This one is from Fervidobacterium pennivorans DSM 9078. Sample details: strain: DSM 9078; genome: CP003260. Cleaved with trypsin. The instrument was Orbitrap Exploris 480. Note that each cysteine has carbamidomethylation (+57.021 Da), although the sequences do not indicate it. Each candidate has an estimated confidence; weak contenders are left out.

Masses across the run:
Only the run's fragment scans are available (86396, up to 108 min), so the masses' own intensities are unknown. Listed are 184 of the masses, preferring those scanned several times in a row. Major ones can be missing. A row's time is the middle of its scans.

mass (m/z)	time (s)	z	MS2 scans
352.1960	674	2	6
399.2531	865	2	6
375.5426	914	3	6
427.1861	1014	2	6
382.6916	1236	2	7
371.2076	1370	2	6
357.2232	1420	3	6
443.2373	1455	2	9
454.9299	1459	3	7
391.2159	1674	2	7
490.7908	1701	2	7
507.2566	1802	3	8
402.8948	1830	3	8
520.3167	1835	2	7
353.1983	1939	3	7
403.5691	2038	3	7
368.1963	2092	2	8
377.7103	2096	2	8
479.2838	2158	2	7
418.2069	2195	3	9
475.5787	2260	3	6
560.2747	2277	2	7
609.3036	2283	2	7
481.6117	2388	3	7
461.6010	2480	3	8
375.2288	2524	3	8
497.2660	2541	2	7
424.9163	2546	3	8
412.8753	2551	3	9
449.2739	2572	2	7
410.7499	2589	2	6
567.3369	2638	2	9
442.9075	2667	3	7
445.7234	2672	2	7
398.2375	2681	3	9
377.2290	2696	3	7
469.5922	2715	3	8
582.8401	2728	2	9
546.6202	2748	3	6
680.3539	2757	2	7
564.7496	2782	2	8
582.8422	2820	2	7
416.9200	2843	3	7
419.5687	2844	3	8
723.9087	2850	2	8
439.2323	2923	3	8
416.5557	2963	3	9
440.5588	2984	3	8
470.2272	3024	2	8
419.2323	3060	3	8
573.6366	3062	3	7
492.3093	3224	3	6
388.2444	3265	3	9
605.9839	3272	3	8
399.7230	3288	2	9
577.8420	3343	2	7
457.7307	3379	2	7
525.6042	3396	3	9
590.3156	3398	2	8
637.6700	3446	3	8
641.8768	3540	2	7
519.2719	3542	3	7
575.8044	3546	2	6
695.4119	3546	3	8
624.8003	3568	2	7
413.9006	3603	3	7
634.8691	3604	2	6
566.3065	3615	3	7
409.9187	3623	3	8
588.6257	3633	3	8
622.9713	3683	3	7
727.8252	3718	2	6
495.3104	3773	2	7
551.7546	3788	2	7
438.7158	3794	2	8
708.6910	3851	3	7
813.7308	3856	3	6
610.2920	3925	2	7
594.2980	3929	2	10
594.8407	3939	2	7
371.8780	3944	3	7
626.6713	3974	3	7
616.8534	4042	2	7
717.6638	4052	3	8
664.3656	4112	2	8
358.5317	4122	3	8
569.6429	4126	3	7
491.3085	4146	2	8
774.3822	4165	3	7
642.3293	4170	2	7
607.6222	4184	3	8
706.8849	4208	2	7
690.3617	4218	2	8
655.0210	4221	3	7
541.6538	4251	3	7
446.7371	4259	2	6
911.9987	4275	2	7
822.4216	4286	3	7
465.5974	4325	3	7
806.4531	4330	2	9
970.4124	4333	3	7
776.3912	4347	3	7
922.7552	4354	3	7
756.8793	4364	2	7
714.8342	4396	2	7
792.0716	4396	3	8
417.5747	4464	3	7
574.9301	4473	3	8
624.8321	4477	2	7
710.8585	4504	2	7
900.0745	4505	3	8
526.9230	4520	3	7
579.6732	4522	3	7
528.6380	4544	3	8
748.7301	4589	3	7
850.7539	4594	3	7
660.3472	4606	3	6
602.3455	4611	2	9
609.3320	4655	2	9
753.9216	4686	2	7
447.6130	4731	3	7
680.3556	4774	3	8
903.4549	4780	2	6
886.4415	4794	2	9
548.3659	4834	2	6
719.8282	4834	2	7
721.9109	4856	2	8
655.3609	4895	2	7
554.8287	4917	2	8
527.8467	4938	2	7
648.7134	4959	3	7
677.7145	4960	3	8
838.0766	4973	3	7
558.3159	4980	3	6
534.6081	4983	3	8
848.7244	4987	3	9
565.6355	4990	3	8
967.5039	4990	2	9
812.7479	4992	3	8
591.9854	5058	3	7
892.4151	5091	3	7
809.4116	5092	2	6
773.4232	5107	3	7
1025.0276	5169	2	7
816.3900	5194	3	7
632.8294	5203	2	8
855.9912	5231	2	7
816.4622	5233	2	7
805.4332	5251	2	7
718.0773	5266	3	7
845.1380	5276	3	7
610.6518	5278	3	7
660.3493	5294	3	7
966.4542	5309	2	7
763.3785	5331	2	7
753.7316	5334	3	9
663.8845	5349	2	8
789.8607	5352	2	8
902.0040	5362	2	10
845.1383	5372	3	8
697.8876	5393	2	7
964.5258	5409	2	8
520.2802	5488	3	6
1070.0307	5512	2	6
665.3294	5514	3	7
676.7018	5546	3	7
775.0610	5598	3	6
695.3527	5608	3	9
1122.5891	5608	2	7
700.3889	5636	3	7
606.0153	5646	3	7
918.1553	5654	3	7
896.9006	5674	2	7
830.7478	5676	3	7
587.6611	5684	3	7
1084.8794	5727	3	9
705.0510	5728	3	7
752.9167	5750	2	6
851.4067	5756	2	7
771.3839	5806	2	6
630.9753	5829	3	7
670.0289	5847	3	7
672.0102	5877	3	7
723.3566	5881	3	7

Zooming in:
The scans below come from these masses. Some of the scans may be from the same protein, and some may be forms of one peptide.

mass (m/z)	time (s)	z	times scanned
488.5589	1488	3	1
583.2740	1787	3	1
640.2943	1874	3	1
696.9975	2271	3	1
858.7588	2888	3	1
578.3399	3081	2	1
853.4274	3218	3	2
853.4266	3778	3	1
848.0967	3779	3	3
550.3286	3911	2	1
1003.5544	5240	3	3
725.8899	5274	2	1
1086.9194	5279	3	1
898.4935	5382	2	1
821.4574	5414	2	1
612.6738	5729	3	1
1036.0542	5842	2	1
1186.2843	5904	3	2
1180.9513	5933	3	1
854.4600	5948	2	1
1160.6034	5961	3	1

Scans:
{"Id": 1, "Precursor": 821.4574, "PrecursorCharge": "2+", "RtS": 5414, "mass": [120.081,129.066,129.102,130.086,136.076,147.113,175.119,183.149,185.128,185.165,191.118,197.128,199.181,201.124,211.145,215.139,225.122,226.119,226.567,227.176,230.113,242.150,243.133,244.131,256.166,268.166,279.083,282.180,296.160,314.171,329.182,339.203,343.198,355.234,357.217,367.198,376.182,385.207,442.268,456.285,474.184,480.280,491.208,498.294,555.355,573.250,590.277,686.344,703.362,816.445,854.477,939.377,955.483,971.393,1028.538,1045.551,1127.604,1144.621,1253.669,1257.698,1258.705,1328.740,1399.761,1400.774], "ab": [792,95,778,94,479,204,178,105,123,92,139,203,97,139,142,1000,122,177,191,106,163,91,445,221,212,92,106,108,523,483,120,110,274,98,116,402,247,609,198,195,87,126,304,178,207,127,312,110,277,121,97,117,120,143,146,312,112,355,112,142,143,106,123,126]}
Peptide matches:
1. EIAAIVTQIIVDKND, probability 99%
Matched peaks:
- internal IA, 185.128
- internal II-CO, 199.181
- internal VT, 201.124
- a_2, 215.139
- b_2-H2O, 225.122
- internal II, 227.176
- internal TQ, 230.113
- internal QI, 242.150
- b_2, 243.133
- internal DK, 244.131
- internal IAA, 256.166
- b_3-H2O, 296.160
- b_3, 314.171
- internal VTQ, 329.182
- internal TQI, 343.198
- internal QII, 355.234
- b_4-H2O, 367.198
- y_3, 376.182
- b_4, 385.207
- internal IVTQ, 442.268
- internal TQII, 456.285
- y_4-NH3, 474.184
- b_5-H2O, 480.280
- y_4, 491.208
- b_5, 498.294
- y_5-NH3, 573.250
- y_5, 590.277
- y_6, 703.362
- y_7, 816.445
- y_9, 1045.551
- y_10, 1144.621
- y_11, 1257.698
- y_11 M+1, 1258.705
- y_12, 1328.740

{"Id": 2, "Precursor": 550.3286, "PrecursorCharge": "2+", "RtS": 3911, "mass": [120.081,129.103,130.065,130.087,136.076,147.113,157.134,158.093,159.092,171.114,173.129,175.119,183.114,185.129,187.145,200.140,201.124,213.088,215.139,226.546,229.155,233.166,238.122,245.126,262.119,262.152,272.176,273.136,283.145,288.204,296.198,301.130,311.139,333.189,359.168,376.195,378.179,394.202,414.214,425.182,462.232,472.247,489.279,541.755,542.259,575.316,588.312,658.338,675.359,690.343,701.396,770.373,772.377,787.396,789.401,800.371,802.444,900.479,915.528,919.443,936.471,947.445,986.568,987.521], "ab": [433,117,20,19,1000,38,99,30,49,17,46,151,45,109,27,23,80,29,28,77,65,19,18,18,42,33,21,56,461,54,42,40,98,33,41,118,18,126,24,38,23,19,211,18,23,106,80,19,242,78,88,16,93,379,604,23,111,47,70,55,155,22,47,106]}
Peptide matches:
1. IALTLGNELR, probability 90%
Matched peaks:
- a_2, 157.134
- y_1-NH3, 158.093
- y_1, 175.119
- b_2, 185.129
- y_2, 288.204
- y_5, 588.312
- y_6, 701.396
- y_7, 802.444
- y_8, 915.528
- y_9, 986.568

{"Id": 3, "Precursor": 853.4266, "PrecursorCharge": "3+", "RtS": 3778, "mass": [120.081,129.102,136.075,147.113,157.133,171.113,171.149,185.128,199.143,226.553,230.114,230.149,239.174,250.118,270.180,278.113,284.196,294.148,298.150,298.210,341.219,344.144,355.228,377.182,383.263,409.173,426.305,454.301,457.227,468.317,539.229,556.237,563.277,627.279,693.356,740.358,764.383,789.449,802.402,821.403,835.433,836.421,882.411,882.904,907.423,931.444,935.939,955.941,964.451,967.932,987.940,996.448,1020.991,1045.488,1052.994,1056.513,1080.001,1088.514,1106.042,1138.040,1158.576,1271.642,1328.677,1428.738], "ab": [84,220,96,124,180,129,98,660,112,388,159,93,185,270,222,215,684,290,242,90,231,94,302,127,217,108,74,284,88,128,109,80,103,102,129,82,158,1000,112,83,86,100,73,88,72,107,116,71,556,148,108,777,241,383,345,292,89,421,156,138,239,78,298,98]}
Peptide matches:
1. LAVVAIGGNAVNRPGEEATAENMM[+15.9949]K, probability 85%
2. LAVVAIGGNAVNRPGEEATAENM[+15.9949]MK, probability 5%
Matched peaks (best match):
- y_1-H2O, 129.102
- y_1, 147.113
- a_2, 157.133
- b_2, 185.128
- y_2-CH4SO, 230.149
- internal AVV, 270.180
- b_3, 284.196
- y_2, 294.148
- internal AVVA, 341.219
- b_4, 383.263
- a_5, 426.305
- b_5, 454.301
- y_4, 539.229
- y_16(2+), 882.411
- y_18-CH4SO(2+), 935.939
- y_19-CH4SO(2+), 964.451
- y_18(2+), 967.932
- y_19-NH3(2+), 987.940
- y_19(2+), 996.448
- y_20-CH4SO(2+), 1020.991
- y_20(2+), 1052.994
- y_21-CH4SO(2+), 1056.513
- y_21-NH3(2+), 1080.001
- y_21(2+), 1088.514
- y_22-CH4SO(2+), 1106.042
- y_22(2+), 1138.040

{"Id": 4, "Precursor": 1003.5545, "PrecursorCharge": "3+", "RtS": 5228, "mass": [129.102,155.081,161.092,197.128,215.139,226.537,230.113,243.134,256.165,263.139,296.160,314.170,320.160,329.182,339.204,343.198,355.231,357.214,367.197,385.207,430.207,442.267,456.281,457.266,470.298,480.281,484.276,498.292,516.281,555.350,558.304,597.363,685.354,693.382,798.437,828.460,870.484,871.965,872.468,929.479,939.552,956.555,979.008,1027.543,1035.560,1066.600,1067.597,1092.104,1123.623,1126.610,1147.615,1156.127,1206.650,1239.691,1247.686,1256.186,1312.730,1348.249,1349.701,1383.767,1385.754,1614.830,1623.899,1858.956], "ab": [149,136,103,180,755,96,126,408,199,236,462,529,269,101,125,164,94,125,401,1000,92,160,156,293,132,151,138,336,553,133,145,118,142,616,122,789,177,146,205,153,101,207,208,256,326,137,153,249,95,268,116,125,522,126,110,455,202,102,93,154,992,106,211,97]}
Against scan 1, this peptide measures about 1366.74 Da heavier. Recurring here: that scan's b_2, b_3, b_4 and b_5.
Peptide matches:
1. EIAAIVTQIIVDKNDPGFQKPSKPVGPF, probability 99%
Matched peaks:
- internal PG, 155.081
- internal PV, 197.128
- a_2, 215.139
- internal TQ, 230.113
- b_2, 243.134
- internal IAA, 256.165
- y_2, 263.139
- b_3-H2O, 296.160
- b_3, 314.170
- y_3, 320.160
- internal VTQ, 329.182
- internal TQI, 343.198
- internal QII, 355.231
- a_4, 357.214
- b_4-H2O, 367.197
- b_4, 385.207
- internal PGFQ, 430.207
- internal IVTQ, 442.267
- internal TQII, 456.281
- a_5, 470.298
- b_5-H2O, 480.281
- b_5, 498.292
- y_5, 516.281
- internal PGFQK, 558.304
- b_6, 597.363
- y_13(2+), 693.382
- y_8, 828.460
- y_16(2+), 871.965
- y_16(2+) M+1, 872.468
- y_17(2+), 929.479
- b_9, 939.552
- y_9, 956.555
- y_18(2+), 979.008
- y_19(2+), 1035.560
- y_10-H2O, 1066.600
- y_10-NH3, 1067.597
- y_20(2+), 1092.104
- y_21-NH3(2+), 1147.615
- y_21(2+), 1156.127
- y_22(2+), 1206.650
- y_23-NH3(2+), 1247.686
- y_23(2+), 1256.186
- y_24(2+), 1312.730
- y_25(2+), 1348.249
- y_26(2+), 1383.767
- y_13, 1385.754
- y_15, 1614.830
- b_15, 1623.899

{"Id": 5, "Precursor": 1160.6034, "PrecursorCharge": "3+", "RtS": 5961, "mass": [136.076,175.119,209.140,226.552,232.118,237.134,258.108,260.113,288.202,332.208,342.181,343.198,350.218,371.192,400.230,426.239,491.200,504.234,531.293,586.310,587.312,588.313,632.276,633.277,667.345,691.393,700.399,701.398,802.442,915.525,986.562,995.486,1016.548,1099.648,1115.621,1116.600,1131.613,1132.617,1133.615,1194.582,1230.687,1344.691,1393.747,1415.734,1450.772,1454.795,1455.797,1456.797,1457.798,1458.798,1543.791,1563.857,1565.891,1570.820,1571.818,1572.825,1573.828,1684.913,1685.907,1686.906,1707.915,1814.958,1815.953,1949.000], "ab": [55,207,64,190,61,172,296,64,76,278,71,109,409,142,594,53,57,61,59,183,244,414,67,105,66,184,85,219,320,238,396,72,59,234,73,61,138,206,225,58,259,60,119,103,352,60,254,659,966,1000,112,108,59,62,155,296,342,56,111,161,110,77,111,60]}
Peptide matches:
1. HVIPPFPIDVNDAQTQGSLGYMIALTLGNELR, probability 50%
2. HVIPPFPLDVNDAQTQGSLGYMIALTLGNELR, probability 50%
Matched peaks (best match):
- Imm-Y, 136.076
- y_1, 175.119
- a_2, 209.140
- b_2, 237.134
- y_2, 288.202
- b_3-H2O, 332.208
- internal PPF, 342.181
- b_3, 350.218
- y_4, 531.293
- y_5, 588.313
- internal PPFPID, 667.345
- b_6, 691.393
- y_6, 701.398
- y_7, 802.442
- y_8, 915.525
- y_9, 986.562
- b_9, 1016.548
- y_10, 1099.648
- b_10, 1115.621
- y_11, 1230.687
- b_12, 1344.691
- y_12, 1393.747
- b_13, 1415.734
- y_13, 1450.772
- b_14, 1543.791
- y_14, 1563.857
- y_16, 1707.915

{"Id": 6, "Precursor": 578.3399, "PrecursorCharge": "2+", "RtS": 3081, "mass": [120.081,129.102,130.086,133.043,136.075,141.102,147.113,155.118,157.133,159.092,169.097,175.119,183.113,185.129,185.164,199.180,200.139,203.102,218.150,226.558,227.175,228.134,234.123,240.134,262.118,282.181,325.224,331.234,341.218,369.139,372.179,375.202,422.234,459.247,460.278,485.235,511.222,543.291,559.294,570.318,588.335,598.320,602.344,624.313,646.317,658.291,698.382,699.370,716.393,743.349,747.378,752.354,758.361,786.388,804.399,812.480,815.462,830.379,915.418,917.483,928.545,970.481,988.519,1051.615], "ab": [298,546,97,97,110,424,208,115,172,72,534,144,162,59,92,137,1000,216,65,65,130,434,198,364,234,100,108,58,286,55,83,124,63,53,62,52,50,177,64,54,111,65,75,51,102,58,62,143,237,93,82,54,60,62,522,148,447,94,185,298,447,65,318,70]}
Peptide matches:
1. NLLVQQELAK, probability 99%
Matched peaks:
- y_1-H2O, 129.102
- y_1-NH3, 130.086
- y_1, 147.113
- a_2, 200.139
- y_2, 218.150
- b_2, 228.134
- y_3, 331.234
- b_3, 341.218
- y_4, 460.278
- internal VQQE, 485.235
- y_5, 588.335
- y_6-H2O, 698.382
- y_6-NH3, 699.370
- y_6, 716.393
- y_7, 815.462
- y_8, 928.545

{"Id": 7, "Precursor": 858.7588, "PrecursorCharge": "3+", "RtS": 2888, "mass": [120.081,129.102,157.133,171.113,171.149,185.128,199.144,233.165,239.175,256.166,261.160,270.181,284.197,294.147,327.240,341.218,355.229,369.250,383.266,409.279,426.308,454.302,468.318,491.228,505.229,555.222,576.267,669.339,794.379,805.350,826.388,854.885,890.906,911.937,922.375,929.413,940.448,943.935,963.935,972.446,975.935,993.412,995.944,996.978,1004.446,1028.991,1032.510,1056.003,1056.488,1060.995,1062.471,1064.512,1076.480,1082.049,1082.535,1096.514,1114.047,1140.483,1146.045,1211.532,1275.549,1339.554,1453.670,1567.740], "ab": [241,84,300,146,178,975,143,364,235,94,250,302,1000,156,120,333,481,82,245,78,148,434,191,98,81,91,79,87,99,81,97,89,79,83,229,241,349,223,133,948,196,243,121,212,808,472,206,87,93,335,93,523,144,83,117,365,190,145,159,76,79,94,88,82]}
Compared with scan 3, the neutral mass is about 16.00 Da heavier. Recurring here: that scan's b_2, b_3, b_4, b_5 and y_2. Shifted by that mass, divided by the ion's charge: scan 3's y_4 to 555.222, y_18(2+) to 975.935, y_19(2+) to 1004.446, y_20(2+) to 1060.995, y_21(2+) to 1096.514.
Peptide matches:
1. LAVVAIGGNAVNRPGEEATAENM[+15.9949]M[+15.9949]K, probability 90%
Matched peaks:
- y_1-H2O, 129.102
- a_2, 157.133
- b_2, 185.128
- internal AVV, 270.181
- b_3, 284.197
- y_2, 294.147
- internal AVVA, 341.218
- b_4, 383.266
- a_5, 426.308
- b_5, 454.302
- y_4-CH4SO, 491.228
- y_4, 555.222
- y_14(2+), 805.350
- y_15(2+), 854.885
- y_18-CH4SO(2+), 943.935
- y_19-CH4SO(2+), 972.446
- y_18(2+), 975.935
- y_19-NH3(2+), 995.944
- y_19(2+), 1004.446
- y_20-CH4SO(2+), 1028.991
- y_20(2+), 1060.995
- y_21-CH4SO(2+), 1064.512
- y_21(2+), 1096.514
- y_22-CH4SO(2+), 1114.047
- y_22(2+), 1146.045
- y_12-CH4SO, 1275.549
- y_12, 1339.554

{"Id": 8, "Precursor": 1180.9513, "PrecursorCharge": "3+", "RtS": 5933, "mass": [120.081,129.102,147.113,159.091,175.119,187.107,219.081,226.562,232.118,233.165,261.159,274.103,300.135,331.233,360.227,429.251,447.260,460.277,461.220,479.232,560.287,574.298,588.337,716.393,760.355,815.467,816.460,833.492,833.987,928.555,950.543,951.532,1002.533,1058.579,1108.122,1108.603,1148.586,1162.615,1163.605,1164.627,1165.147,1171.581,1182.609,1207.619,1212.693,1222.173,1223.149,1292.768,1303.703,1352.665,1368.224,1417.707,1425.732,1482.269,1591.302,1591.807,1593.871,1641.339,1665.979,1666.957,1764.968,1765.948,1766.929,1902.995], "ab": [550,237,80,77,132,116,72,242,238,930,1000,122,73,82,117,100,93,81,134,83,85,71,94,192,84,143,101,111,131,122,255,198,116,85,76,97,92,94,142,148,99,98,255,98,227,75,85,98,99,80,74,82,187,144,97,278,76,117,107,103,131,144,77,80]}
Against scan 6, this peptide measures about 2385.17 Da heavier. Recurring here: scan 6's y_1, y_3, y_4, y_5, y_6, y_7 and y_8.
Peptide matches:
1. FLVSMLDEYDIVITHGNGPQVGNLLVQQELAK, probability 99%
Matched peaks:
- Imm-F, 120.081
- y_1-H2O, 129.102
- y_1, 147.113
- internal VS, 187.107
- internal SM, 219.081
- a_2, 233.165
- b_2, 261.159
- y_3, 331.233
- b_3, 360.227
- b_4-H2O, 429.251
- b_4, 447.260
- y_4, 460.277
- b_5-H2O, 560.287
- y_5, 588.337
- y_6, 716.393
- y_7, 815.467
- y_8, 928.555
- y_18(2+), 951.532
- y_20(2+), 1058.579
- y_21(2+), 1108.122
- y_11, 1212.693
- y_23(2+), 1222.173
- y_24(2+), 1303.703
- y_25(2+), 1368.224
- y_26(2+), 1425.732
- y_27(2+), 1482.269
- y_29(2+), 1591.302
- y_29(2+) M+1, 1591.807
- y_15, 1593.871
- y_17, 1764.968

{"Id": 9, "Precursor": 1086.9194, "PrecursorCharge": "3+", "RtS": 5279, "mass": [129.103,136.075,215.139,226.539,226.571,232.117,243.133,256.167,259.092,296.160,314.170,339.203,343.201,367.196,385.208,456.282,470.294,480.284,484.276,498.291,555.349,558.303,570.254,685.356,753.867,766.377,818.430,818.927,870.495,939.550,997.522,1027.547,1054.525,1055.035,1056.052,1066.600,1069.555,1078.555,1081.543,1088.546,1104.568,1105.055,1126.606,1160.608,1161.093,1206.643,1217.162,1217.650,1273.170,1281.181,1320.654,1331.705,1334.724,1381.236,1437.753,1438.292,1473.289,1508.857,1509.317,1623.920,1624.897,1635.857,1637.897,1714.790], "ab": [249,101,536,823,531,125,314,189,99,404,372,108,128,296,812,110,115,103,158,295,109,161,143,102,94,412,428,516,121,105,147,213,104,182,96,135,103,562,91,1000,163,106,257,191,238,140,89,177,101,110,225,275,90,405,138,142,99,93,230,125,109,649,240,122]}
Against scan 4, the neutral mass is about 250.09 Da heavier. The peaks in common include that scan's b_2, b_3, b_4, b_5, b_9 and b_15. Moved by the same mass: scan 4's y_3 to 570.254 (y_5 here), y_5 to 766.377 (y_7 here), y_8 to 1078.555 (y_10 here), y_9 to 1206.643 (y_11 here), y_13 to 1635.857 (y_15 here).
Peptide matches:
1. EIAAIVTQIIVDKNDPGFQKPSKPVGPFYS, probability 99%
Matched peaks:
- Imm-Y, 136.075
- a_2, 215.139
- b_2, 243.133
- internal IAA, 256.167
- b_3-H2O, 296.160
- b_3, 314.170
- b_4-H2O, 367.196
- b_4, 385.208
- internal TQII, 456.282
- a_5, 470.294
- b_5-H2O, 480.284
- b_5, 498.291
- internal PGFQK, 558.303
- y_5, 570.254
- y_7, 766.377
- y_15(2+), 818.430
- y_15(2+) M+1, 818.927
- b_9, 939.550
- y_19(2+), 1054.525
- y_19(2+) M+1, 1055.035
- y_10, 1078.555
- y_21(2+), 1160.608
- y_11, 1206.643
- y_22(2+), 1217.162
- y_23(2+), 1281.181
- y_24(2+), 1331.705
- y_12, 1334.724
- y_25(2+), 1381.236
- y_26(2+), 1437.753
- y_27(2+), 1473.289
- b_14, 1508.857
- b_15, 1623.920
- y_15, 1635.857

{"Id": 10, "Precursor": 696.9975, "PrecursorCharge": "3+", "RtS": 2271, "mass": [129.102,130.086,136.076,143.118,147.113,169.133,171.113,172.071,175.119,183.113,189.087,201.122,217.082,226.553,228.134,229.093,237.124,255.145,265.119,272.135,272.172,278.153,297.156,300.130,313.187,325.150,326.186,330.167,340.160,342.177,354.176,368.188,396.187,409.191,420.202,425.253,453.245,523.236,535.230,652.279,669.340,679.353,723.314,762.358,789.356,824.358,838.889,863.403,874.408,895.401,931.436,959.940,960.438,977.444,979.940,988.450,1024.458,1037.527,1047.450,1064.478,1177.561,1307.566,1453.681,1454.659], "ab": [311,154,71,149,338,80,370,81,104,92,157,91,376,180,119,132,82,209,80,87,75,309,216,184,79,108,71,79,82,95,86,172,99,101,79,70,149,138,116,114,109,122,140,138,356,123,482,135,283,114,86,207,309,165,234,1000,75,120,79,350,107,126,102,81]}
Peptide matches:
1. IGGNAVNRPGEEATAENMMK, probability 99%
Matched peaks:
- y_1-H2O, 129.102
- y_1-NH3, 130.086
- a_2, 143.118
- y_1, 147.113
- b_2, 171.113
- internal GN, 172.071
- b_3, 228.134
- internal GGN, 229.093
- y_2, 278.153
- internal GGNA, 300.130
- b_4-NH3, 325.150
- b_4, 342.177
- b_5-NH3, 396.187
- y_3, 409.191
- y_4, 523.236
- y_5, 652.279
- y_6, 723.314
- y_14(2+), 789.356
- y_7, 824.358
- y_15(2+), 838.889
- y_16(2+), 874.408
- y_8, 895.401
- y_17(2+), 931.436
- y_18(2+), 959.940
- y_18(2+) M+1, 960.438
- y_19-NH3(2+), 979.940
- y_19(2+), 988.450
- b_12-NH3, 1177.561
- y_12, 1307.566

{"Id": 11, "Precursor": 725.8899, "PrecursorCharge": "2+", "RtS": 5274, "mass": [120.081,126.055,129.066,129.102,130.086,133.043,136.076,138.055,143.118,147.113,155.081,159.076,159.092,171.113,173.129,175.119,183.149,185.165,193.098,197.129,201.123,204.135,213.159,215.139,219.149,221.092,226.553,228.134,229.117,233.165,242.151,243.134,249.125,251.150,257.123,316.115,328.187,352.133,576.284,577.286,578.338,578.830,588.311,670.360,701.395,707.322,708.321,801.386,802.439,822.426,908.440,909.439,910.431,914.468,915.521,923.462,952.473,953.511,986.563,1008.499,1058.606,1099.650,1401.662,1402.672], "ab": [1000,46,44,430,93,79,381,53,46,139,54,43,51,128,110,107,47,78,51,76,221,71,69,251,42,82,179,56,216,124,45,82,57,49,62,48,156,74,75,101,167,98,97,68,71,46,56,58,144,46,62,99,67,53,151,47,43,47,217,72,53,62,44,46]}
Relative to scan 2, this peptide measures about 351.12 Da heavier. Recurring here: that scan's y_1, y_5, y_6, y_7, y_8 and y_9.
Peptide matches:
1. GYMIALTLGNELR, probability 99%
Matched peaks:
- Imm-Y, 136.076
- y_1, 175.119
- a_2, 193.098
- b_2, 221.092
- b_3, 352.133
- y_5, 588.311
- y_6, 701.395
- y_7, 802.439
- y_8, 915.521
- y_9, 986.563
- y_10, 1099.650

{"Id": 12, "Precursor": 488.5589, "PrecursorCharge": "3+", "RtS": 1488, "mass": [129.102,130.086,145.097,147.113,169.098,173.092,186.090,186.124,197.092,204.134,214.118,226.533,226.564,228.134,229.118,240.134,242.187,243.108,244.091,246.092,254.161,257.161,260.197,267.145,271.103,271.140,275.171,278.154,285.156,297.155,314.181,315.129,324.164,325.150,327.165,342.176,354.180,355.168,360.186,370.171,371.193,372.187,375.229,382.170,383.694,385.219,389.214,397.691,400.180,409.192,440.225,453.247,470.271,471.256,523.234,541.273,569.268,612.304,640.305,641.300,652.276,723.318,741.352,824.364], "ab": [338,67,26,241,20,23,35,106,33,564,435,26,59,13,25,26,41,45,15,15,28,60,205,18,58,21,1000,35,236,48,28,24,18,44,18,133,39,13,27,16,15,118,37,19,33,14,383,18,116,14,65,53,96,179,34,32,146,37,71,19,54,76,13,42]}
Compared with scan 10, the neutral mass is about 625.32 Da lighter. Shared peaks include that scan's y_1, y_2, y_3, y_4, y_5, y_6 and y_7.
Peptide matches:
1. RPGEEATAENMMK, probability 99%
Matched peaks:
- y_1-H2O, 129.102
- y_1-NH3, 130.086
- y_1, 147.113
- b_2, 254.161
- y_2, 278.154
- b_8-H2O(2+), 397.691
- y_3, 409.192
- b_4, 440.225
- y_4, 523.234
- a_5, 541.273
- b_5, 569.268
- b_6, 640.305
- y_5, 652.276
- y_6, 723.318
- b_7, 741.352
- y_7, 824.364

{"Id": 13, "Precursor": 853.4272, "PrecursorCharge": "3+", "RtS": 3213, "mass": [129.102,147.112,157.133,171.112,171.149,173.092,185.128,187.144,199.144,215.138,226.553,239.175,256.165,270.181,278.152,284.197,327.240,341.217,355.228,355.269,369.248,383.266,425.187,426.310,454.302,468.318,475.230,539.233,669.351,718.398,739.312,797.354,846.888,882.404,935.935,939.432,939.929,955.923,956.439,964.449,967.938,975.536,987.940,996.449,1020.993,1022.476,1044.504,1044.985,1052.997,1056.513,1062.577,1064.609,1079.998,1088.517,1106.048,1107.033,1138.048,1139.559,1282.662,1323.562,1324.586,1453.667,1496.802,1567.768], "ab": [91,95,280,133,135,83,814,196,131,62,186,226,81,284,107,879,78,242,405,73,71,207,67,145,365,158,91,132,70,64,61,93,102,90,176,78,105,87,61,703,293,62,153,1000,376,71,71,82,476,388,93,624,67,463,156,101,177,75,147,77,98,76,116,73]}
Same precursor as scan 3, but 9 min earlier. A modification may sit on another residue here, which would move the fragments between the two sites. The peaks in common include that scan's y_1, y_4, y_16(2+), y_18(2+), y_19(2+), y_20(2+), y_21(2+) and y_22(2+).
Peptide matches:
1. LAVVAIGGNAVNRPGEEATAENM[+15.9949]MK, probability 85%
2. LAVVAIGGNAVNRPGEEATAENMM[+15.9949]K, probability 15%
Matched peaks (best match):
- y_1-H2O, 129.102
- y_1, 147.112
- a_2, 157.133
- internal AV, 171.112
- internal VV-CO, 171.149
- internal AT, 173.092
- b_2, 185.128
- internal VV, 199.144
- internal AVV, 270.181
- y_2, 278.152
- b_3, 284.197
- internal AVVA, 341.217
- a_4, 355.269
- b_4, 383.266
- y_3, 425.187
- a_5, 426.310
- b_5, 454.302
- y_4-CH4SO, 475.230
- y_4, 539.233
- y_6, 739.312
- y_14(2+), 797.354
- y_15(2+), 846.888
- y_16(2+), 882.404
- y_18-CH4SO(2+), 935.935
- y_17(2+), 939.432
- y_17(2+) M+1, 939.929
- y_19-CH4SO(2+), 964.449
- y_18(2+), 967.938
- y_19-NH3(2+), 987.940
- y_19(2+), 996.449
- y_20-CH4SO(2+), 1020.993
- y_20(2+), 1052.997
- y_21-CH4SO(2+), 1056.513
- y_21-NH3(2+), 1079.998
- y_21(2+), 1088.517
- y_22-CH4SO(2+), 1106.048
- y_22(2+), 1138.048
- y_12, 1323.562

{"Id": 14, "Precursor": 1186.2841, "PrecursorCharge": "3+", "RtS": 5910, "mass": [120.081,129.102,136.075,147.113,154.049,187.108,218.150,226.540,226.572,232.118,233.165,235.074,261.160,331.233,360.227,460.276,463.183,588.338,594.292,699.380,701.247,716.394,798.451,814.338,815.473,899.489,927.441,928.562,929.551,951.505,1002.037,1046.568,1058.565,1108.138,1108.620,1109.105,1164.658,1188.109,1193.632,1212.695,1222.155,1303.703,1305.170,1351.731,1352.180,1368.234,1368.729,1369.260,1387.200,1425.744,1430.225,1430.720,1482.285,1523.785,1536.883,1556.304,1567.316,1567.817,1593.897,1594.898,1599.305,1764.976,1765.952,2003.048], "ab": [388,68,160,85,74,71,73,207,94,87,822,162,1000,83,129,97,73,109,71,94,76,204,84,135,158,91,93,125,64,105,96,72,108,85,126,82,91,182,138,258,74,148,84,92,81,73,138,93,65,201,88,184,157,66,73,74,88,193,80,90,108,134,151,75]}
Compared with scan 8, this peptide measures about 16.00 Da heavier. Recurring here: scan 8's y_15, y_17, y_20(2+), y_23(2+), y_24(2+), y_25(2+), y_26(2+) and y_27(2+). Shifted by that mass, divided by the ion's charge: scan 8's y_29(2+) to 1599.305.
Peptide matches:
1. FLVSM[+15.9949]LDEYDIVITHGNGPQVGNLLVQQELAK, probability 99%
Matched peaks:
- Imm-F, 120.081
- y_1-H2O, 129.102
- Imm-Y, 136.075
- y_1, 147.113
- internal VS, 187.108
- y_2, 218.150
- a_2, 233.165
- internal SM[+15.9949], 235.074
- b_2, 261.160
- y_3, 331.233
- b_3, 360.227
- y_4, 460.276
- internal SM[+15.9949]LD, 463.183
- y_5, 588.338
- b_5, 594.292
- y_6-NH3, 699.380
- y_6, 716.394
- y_7-NH3, 798.451
- y_7, 815.473
- y_8, 928.562
- y_18(2+), 951.505
- y_19(2+), 1002.037
- y_20(2+), 1058.565
- y_22(2+), 1164.658
- y_11, 1212.695
- y_23(2+), 1222.155
- y_24(2+), 1303.703
- y_25(2+), 1368.234
- y_25(2+) M+1, 1368.729
- y_26(2+), 1425.744
- y_27(2+), 1482.285
- y_14, 1536.883
- y_29-CH4SO(2+), 1567.316
- y_29-CH4SO(2+) M+1, 1567.817
- y_15, 1593.897
- y_15 M+1, 1594.898
- y_29(2+), 1599.305
- y_17, 1764.976
- y_19, 2003.048

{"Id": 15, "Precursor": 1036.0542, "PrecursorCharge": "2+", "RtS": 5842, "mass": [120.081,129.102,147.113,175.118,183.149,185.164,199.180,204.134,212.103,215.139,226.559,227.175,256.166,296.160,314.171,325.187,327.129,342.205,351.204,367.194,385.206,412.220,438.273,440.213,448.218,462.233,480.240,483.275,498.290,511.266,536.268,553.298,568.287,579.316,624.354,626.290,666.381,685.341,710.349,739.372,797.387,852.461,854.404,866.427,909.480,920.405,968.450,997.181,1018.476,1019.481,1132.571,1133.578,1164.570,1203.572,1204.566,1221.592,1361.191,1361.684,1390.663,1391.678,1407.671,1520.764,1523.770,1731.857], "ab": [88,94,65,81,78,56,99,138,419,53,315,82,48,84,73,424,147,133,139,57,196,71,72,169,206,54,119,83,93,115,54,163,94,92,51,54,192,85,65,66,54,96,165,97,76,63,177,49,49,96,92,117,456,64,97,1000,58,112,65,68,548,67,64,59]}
Compared with scan 1, the neutral mass is about 429.19 Da heavier. The peaks in common include scan 1's b_3, b_4 and b_5. Moved by the same mass: scan 1's y_4 to 920.405 (y_8 here), y_5 to 1019.481 (y_9 here), y_6 to 1132.571 (y_10 here).
Peptide matches:
1. EIAAIVTQIIVDKNDPGFQ, probability 80%
Matched peaks:
- Imm-F, 120.081
- a_2, 215.139
- b_3-H2O, 296.160
- b_3, 314.171
- b_4-H2O, 367.194
- b_4, 385.206
- y_4, 448.218
- b_5, 498.290
- b_16-NH3(2+), 852.461
- y_8, 920.405
- y_9, 1019.481
- y_10, 1132.571
- y_10 M+1, 1133.578

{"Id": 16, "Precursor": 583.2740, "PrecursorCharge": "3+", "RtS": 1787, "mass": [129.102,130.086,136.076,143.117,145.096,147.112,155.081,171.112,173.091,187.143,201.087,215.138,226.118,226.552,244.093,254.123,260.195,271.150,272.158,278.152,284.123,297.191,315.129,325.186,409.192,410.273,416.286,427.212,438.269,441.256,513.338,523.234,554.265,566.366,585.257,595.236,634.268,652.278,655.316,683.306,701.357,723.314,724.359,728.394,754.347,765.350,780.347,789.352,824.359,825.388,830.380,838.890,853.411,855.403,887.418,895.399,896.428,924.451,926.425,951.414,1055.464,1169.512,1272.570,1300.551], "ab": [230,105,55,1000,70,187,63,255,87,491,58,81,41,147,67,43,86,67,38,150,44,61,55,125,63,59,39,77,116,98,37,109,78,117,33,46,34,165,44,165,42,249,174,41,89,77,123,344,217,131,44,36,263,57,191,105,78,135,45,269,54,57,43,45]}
Compared with scan 12, the neutral mass is about 284.15 Da heavier. The peaks in common include that scan's y_1, y_2, y_3, y_4, y_5, y_6 and y_7. Moved by the same mass: scan 12's b_5 to 853.411 (b_8 here), b_6 to 924.451 (b_9 here).
Peptide matches:
1. AVNRPGEEATAENMMK, probability 99%
Matched peaks:
- y_1-H2O, 129.102
- y_1-NH3, 130.086
- a_2, 143.117
- internal AT-CO, 145.096
- y_1, 147.112
- internal PG, 155.081
- b_2, 171.112
- internal AT, 173.091
- internal EA, 201.087
- internal EN, 244.093
- internal NR, 271.150
- y_2, 278.152
- internal PGE, 284.123
- internal AEN, 315.129
- y_3, 409.192
- b_8(2+), 427.212
- b_4, 441.256
- y_4, 523.234
- y_5-H2O, 634.268
- y_5, 652.278
- y_6, 723.314
- y_14-H2O(2+), 780.347
- y_14(2+), 789.352
- y_7, 824.359
- y_15-NH3(2+), 830.380
- y_15(2+), 838.890
- b_8, 853.411
- y_8, 895.399
- b_9, 924.451

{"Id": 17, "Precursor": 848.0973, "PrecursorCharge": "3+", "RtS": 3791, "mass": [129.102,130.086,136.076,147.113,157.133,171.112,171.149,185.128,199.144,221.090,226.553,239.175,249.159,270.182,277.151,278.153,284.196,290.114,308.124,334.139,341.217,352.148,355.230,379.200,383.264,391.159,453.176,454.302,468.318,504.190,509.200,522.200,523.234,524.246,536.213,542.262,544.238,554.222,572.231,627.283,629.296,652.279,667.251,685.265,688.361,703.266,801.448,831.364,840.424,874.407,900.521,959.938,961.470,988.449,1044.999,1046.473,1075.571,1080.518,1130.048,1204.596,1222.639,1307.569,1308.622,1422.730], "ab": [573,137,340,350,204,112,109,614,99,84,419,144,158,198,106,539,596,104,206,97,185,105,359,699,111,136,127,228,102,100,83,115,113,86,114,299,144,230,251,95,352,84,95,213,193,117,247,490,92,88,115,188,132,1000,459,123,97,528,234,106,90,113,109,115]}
Relative to scan 3, this peptide measures about 15.99 Da lighter. Recurring here: scan 3's b_2, b_3, b_4, b_5 and y_1. Moved by the same mass, divided by the ion's charge: scan 3's y_2 to 278.153, y_4 to 523.234, y_16(2+) to 874.407, y_18(2+) to 959.938, y_19(2+) to 988.449.
Peptide matches:
1. LAVVAIGGNAVNRPGEEATAENMMK, probability 99%
Matched peaks:
- y_1-H2O, 129.102
- y_1-NH3, 130.086
- y_1, 147.113
- a_2, 157.133
- b_2, 185.128
- internal AVV, 270.182
- y_2, 278.153
- b_3, 284.196
- internal AVVA, 341.217
- b_4, 383.264
- b_5, 454.302
- y_4, 523.234
- y_5, 652.279
- y_16(2+), 874.407
- y_18(2+), 959.938
- y_19(2+), 988.449
- y_20(2+), 1044.999
- y_21(2+), 1080.518
- y_22(2+), 1130.048
- y_12, 1307.569

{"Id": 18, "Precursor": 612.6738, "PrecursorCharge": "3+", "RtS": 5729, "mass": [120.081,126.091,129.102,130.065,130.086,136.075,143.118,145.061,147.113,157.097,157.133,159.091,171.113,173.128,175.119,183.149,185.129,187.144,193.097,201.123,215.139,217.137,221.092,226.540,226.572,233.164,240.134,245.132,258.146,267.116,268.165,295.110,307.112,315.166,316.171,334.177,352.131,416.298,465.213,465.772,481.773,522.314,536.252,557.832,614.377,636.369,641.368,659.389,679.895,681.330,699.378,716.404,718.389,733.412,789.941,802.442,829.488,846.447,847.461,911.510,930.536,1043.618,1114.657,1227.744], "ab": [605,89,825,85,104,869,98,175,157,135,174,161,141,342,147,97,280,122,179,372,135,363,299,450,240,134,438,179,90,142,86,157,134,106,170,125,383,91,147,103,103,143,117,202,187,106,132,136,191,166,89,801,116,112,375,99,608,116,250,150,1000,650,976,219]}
Peptide matches:
1. GSLGYMIALTLGNELRK, probability 99%
Matched peaks:
- y_1-H2O, 129.102
- y_1-NH3, 130.086
- Imm-Y, 136.075
- internal LG-CO, 143.118
- b_2, 145.061
- y_1, 147.113
- internal IA-CO, 157.133
- internal LG, 171.113
- internal SL-CO, 173.128
- internal IA, 185.129
- internal LT-CO, 187.144
- internal GY-CO, 193.097
- internal SL, 201.123
- internal LT, 215.139
- internal MI-CO, 217.137
- internal GY, 221.092
- b_3-H2O, 240.134
- internal MI, 245.132
- b_3, 258.146
- internal YM-CO, 267.116
- internal YM, 295.110
- b_4, 315.166
- internal MIA, 316.171
- internal LGY, 334.177
- internal GYM, 352.131
- y_3, 416.298
- internal LGYM, 465.213
- y_8(2+), 465.772
- y_9(2+), 522.314
- y_10(2+), 557.832
- y_11(2+), 614.377
- y_5-H2O, 641.368
- y_5, 659.389
- y_12(2+), 679.895
- y_6-NH3, 699.378
- y_6, 716.404
- y_14(2+), 789.941
- y_7, 829.488
- y_8, 930.536
- y_9, 1043.618
- y_10, 1114.657
- y_11, 1227.744

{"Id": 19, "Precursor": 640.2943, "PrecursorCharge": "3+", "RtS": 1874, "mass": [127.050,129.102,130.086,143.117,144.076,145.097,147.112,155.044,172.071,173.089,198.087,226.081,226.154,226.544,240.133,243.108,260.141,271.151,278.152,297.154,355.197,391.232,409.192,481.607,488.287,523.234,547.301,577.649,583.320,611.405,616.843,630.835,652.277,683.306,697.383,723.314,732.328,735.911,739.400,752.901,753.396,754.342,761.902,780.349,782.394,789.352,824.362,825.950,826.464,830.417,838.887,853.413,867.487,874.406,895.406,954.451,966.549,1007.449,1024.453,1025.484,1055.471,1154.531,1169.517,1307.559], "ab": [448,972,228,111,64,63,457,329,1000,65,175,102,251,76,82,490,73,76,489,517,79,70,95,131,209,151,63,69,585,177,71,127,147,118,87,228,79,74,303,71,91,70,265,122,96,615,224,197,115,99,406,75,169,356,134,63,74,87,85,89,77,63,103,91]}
Compared with scan 10, the neutral mass is about 170.11 Da lighter. Recurring here: scan 10's y_5, y_6, y_7, y_8, y_12, y_14(2+), y_15(2+) and y_16(2+). Shifted by that mass: that scan's b_4 to 172.071 (b_2 here).
Peptide matches:
1. GNAVNRPGEEATAENMMK, probability 99%
Matched peaks:
- y_1-H2O, 129.102
- y_1-NH3, 130.086
- a_2, 144.076
- y_1, 147.112
- b_2-NH3, 155.044
- b_2, 172.071
- b_3-NH3, 226.081
- b_3, 243.108
- y_2-H2O, 260.141
- internal NR, 271.151
- y_2, 278.152
- y_3, 409.192
- y_4, 523.234
- y_5, 652.277
- y_6, 723.314
- y_13(2+), 732.328
- y_14-H2O(2+), 780.349
- y_14(2+), 789.352
- y_7, 824.362
- y_15(2+), 838.887
- y_16(2+), 874.406
- y_8, 895.406
- b_10-NH3, 1007.449
- y_12, 1307.559

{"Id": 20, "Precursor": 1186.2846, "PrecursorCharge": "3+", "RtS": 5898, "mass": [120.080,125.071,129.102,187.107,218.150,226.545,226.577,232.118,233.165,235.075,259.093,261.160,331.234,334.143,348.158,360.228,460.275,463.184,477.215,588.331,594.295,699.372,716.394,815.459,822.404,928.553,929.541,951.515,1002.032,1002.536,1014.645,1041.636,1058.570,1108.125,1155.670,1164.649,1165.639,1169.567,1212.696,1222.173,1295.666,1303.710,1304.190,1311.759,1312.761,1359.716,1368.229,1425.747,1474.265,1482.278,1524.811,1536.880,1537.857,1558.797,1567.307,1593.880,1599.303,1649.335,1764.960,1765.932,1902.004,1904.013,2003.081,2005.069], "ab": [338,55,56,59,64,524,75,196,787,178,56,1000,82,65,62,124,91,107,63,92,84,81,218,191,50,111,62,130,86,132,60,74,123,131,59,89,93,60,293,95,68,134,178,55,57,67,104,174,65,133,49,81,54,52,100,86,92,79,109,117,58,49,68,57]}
Same precursor as scan 14 and at about the same time. The peaks in common include that scan's y_20(2+), y_22(2+), y_23(2+), y_24(2+), y_25(2+), y_26(2+), y_27(2+) and y_29(2+).
Peptide matches:
1. FLVSM[+15.9949]LDEYDIVITHGNGPQVGNLLVQQELAK, probability 99%
Matched peaks:
- Imm-F, 120.080
- y_1-H2O, 129.102
- internal VS, 187.107
- y_2, 218.150
- a_2, 233.165
- internal SM[+15.9949], 235.075
- b_2, 261.160
- y_3, 331.234
- internal VSM[+15.9949], 334.143
- internal SM[+15.9949]L, 348.158
- b_3, 360.228
- y_4, 460.275
- internal SM[+15.9949]LD, 463.184
- y_5, 588.331
- b_5, 594.295
- y_6-NH3, 699.372
- y_6, 716.394
- y_7, 815.459
- b_7, 822.404
- y_8, 928.553
- y_18(2+), 951.515
- y_19(2+), 1002.032
- y_19(2+) M+1, 1002.536
- y_9, 1041.636
- y_20(2+), 1058.570
- y_21(2+), 1108.125
- y_10, 1155.670
- y_22(2+), 1164.649
- y_11, 1212.696
- y_23(2+), 1222.173
- y_24(2+), 1303.710
- y_12, 1311.759
- y_12 M+1, 1312.761
- y_25-NH3(2+), 1359.716
- y_25(2+), 1368.229
- y_26(2+), 1425.747
- y_27(2+), 1482.278
- y_14, 1536.880
- y_29-CH4SO(2+), 1567.307
- y_15, 1593.880
- y_29(2+), 1599.303
- y_17, 1764.960
- y_18, 1902.004
- y_19, 2003.081

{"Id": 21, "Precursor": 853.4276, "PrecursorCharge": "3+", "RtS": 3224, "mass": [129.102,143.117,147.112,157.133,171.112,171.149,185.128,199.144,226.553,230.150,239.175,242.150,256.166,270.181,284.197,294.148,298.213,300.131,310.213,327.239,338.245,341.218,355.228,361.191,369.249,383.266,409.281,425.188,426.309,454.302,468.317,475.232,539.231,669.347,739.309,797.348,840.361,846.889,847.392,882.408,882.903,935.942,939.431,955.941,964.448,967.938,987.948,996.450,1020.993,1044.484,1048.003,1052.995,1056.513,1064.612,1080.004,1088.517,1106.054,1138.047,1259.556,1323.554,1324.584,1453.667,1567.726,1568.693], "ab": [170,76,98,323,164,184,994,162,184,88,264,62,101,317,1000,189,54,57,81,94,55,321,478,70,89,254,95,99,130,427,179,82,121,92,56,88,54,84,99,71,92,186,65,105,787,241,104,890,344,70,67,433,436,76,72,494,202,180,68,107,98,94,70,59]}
Same precursor as scan 13 and at about the same time. A modification may sit on another residue here, which would move the fragments between the two sites. Recurring here: that scan's y_15(2+), y_16(2+), y_17(2+), y_18(2+), y_19(2+), y_20(2+), y_21(2+) and y_22(2+).
Peptide matches:
1. LAVVAIGGNAVNRPGEEATAENMM[+15.9949]K, probability 95%
Matched peaks:
- y_1-H2O, 129.102
- internal AV-CO, 143.117
- y_1, 147.112
- a_2, 157.133
- internal AV, 171.112
- internal VV-CO, 171.149
- b_2, 185.128
- internal VV, 199.144
- y_2-CH4SO, 230.150
- internal AIG, 242.150
- internal AVV, 270.181
- b_3, 284.197
- y_2, 294.148
- internal GGNA, 300.131
- internal AVVA, 341.218
- y_3-CH4SO, 361.191
- b_4, 383.266
- y_3, 425.188
- a_5, 426.309
- b_5, 454.302
- y_4-CH4SO, 475.232
- y_4, 539.231
- y_6, 739.309
- y_14(2+), 797.348
- y_7, 840.361
- y_15(2+), 846.889
- y_15(2+) M+1, 847.392
- y_16(2+), 882.408
- y_16(2+) M+1, 882.903
- y_18-CH4SO(2+), 935.942
- y_17(2+), 939.431
- y_19-CH4SO(2+), 964.448
- y_18(2+), 967.938
- y_19(2+), 996.450
- y_20-CH4SO(2+), 1020.993
- y_20-NH3(2+), 1044.484
- y_20(2+), 1052.995
- y_21-CH4SO(2+), 1056.513
- y_21-NH3(2+), 1080.004
- y_21(2+), 1088.517
- y_22(2+), 1138.047
- y_12-CH4SO, 1259.556
- y_12, 1323.554

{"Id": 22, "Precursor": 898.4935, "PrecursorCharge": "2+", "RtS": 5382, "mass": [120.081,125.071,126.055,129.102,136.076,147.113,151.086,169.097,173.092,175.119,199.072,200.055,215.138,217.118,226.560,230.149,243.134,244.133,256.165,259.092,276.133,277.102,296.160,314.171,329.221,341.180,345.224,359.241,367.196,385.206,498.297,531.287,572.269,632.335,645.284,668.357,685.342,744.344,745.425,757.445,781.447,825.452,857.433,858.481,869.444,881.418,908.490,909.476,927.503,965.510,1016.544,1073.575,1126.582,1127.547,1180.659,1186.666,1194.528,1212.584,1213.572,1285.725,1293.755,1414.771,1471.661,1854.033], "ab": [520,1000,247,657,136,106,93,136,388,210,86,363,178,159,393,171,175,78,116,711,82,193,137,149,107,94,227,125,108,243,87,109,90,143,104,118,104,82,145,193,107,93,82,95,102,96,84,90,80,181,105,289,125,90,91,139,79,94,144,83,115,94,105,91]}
Relative to scan 1, the neutral mass is about 154.07 Da heavier. Recurring here: scan 1's b_2, b_3, b_4 and b_5. Moved by the same mass: that scan's y_4 to 645.284 (y_6 here), y_5 to 744.344 (y_7 here), y_6 to 857.433 (y_8 here).
Peptide matches:
1. EIAAIVTQIIVDKNDPG, probability 99%
Matched peaks:
- y_2, 173.092
- a_2, 215.138
- b_2, 243.134
- b_3-H2O, 296.160
- b_3, 314.171
- b_4-H2O, 367.196
- b_4, 385.206
- b_5, 498.297
- y_6, 645.284
- y_7, 744.344
- y_16-NH3(2+), 825.452
- y_8, 857.433

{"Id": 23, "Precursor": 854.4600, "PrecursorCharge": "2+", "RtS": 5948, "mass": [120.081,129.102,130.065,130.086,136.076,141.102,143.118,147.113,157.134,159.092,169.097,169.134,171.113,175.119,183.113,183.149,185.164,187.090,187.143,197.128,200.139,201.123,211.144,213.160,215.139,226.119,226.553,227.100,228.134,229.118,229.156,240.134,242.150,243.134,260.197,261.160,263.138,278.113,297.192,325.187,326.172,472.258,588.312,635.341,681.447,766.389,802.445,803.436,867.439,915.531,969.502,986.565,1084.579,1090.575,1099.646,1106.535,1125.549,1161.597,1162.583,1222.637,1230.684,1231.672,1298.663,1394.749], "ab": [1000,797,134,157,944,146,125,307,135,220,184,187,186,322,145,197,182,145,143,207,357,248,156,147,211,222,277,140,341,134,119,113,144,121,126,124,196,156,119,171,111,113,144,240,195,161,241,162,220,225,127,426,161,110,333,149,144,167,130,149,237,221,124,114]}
Relative to scan 18, this peptide measures about 128.09 Da lighter. Shifted by that mass: scan 18's y_6 to 588.312 (y_5 here), y_8 to 802.445 (y_7 here), y_9 to 915.531 (y_8 here), y_10 to 986.565 (y_9 here), y_11 to 1099.646 (y_10 here).
Peptide matches:
1. GSLGYMIALTLGNELR, probability 90%
Matched peaks:
- Imm-Y, 136.076
- y_1, 175.119
- b_3-H2O, 240.134
- y_5, 588.312
- y_7, 802.445
- y_8, 915.531
- y_9, 986.565
- y_10, 1099.646
- y_11, 1230.684

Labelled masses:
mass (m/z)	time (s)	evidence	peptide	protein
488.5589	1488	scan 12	RPGEEATAENMMK	Carbamate kinase (H9UF15)
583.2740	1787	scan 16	AVNRPGEEATAENMMK	Carbamate kinase (H9UF15)
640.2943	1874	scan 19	GNAVNRPGEEATAENMMK	Carbamate kinase (H9UF15)
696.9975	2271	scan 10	IGGNAVNRPGEEATAENMMK	Carbamate kinase (H9UF15)
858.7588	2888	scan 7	LAVVAIGGNAVNRPGEEATAENM[+15.9949]M[+15.9949]K	Carbamate kinase (H9UF15)
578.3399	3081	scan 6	NLLVQQELAK	Carbamate kinase (H9UF15)
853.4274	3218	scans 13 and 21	LAVVAIGGNAVNRPGEEATAENMM[+15.9949]K	Carbamate kinase (H9UF15)
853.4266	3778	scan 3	LAVVAIGGNAVNRPGEEATAENMM[+15.9949]K (site uncertain)	Carbamate kinase (H9UF15)
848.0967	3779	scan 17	LAVVAIGGNAVNRPGEEATAENMMK	Carbamate kinase (H9UF15)
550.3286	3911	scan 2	IALTLGNELR	Carbamate kinase (H9UF15)
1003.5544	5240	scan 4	EIAAIVTQIIVDKNDPGFQKPSKPVGPF	Carbamate kinase (H9UF15)
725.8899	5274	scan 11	GYMIALTLGNELR	Carbamate kinase (H9UF15)
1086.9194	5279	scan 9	EIAAIVTQIIVDKNDPGFQKPSKPVGPFYS	Carbamate kinase (H9UF15)
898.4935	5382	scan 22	EIAAIVTQIIVDKNDPG	Carbamate kinase (H9UF15)
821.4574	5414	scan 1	EIAAIVTQIIVDKND	Carbamate kinase (H9UF15)
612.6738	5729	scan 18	GSLGYMIALTLGNELRK	Carbamate kinase (H9UF15)
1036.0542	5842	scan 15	EIAAIVTQIIVDKNDPGFQ (uncertain)	Carbamate kinase (H9UF15), if the peptide is right
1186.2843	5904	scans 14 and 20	FLVSM[+15.9949]LDEYDIVITHGNGPQVGNLLVQQELAK	Carbamate kinase (H9UF15)
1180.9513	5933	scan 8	FLVSMLDEYDIVITHGNGPQVGNLLVQQELAK	Carbamate kinase (H9UF15)
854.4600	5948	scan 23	GSLGYMIALTLGNELR	Carbamate kinase (H9UF15)
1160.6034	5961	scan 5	HVIPPFPIDVNDAQTQGSLGYMIALTLGNELR (I or L uncertain)	Carbamate kinase (H9UF15)

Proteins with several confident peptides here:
- Scans 1, 2, 3, 4, 5, 6, 7, 8, 9, 10, 11, 12, 13, 14, 16, 17, 18, 19, 20, 21, 22 and 23: 16 peptides of Carbamate kinase (Ferpe_2062, H9UF15). These scans cover residues 4-28, 36-100 and 106-135 of its 311 residues. Scan 15 may belong here too.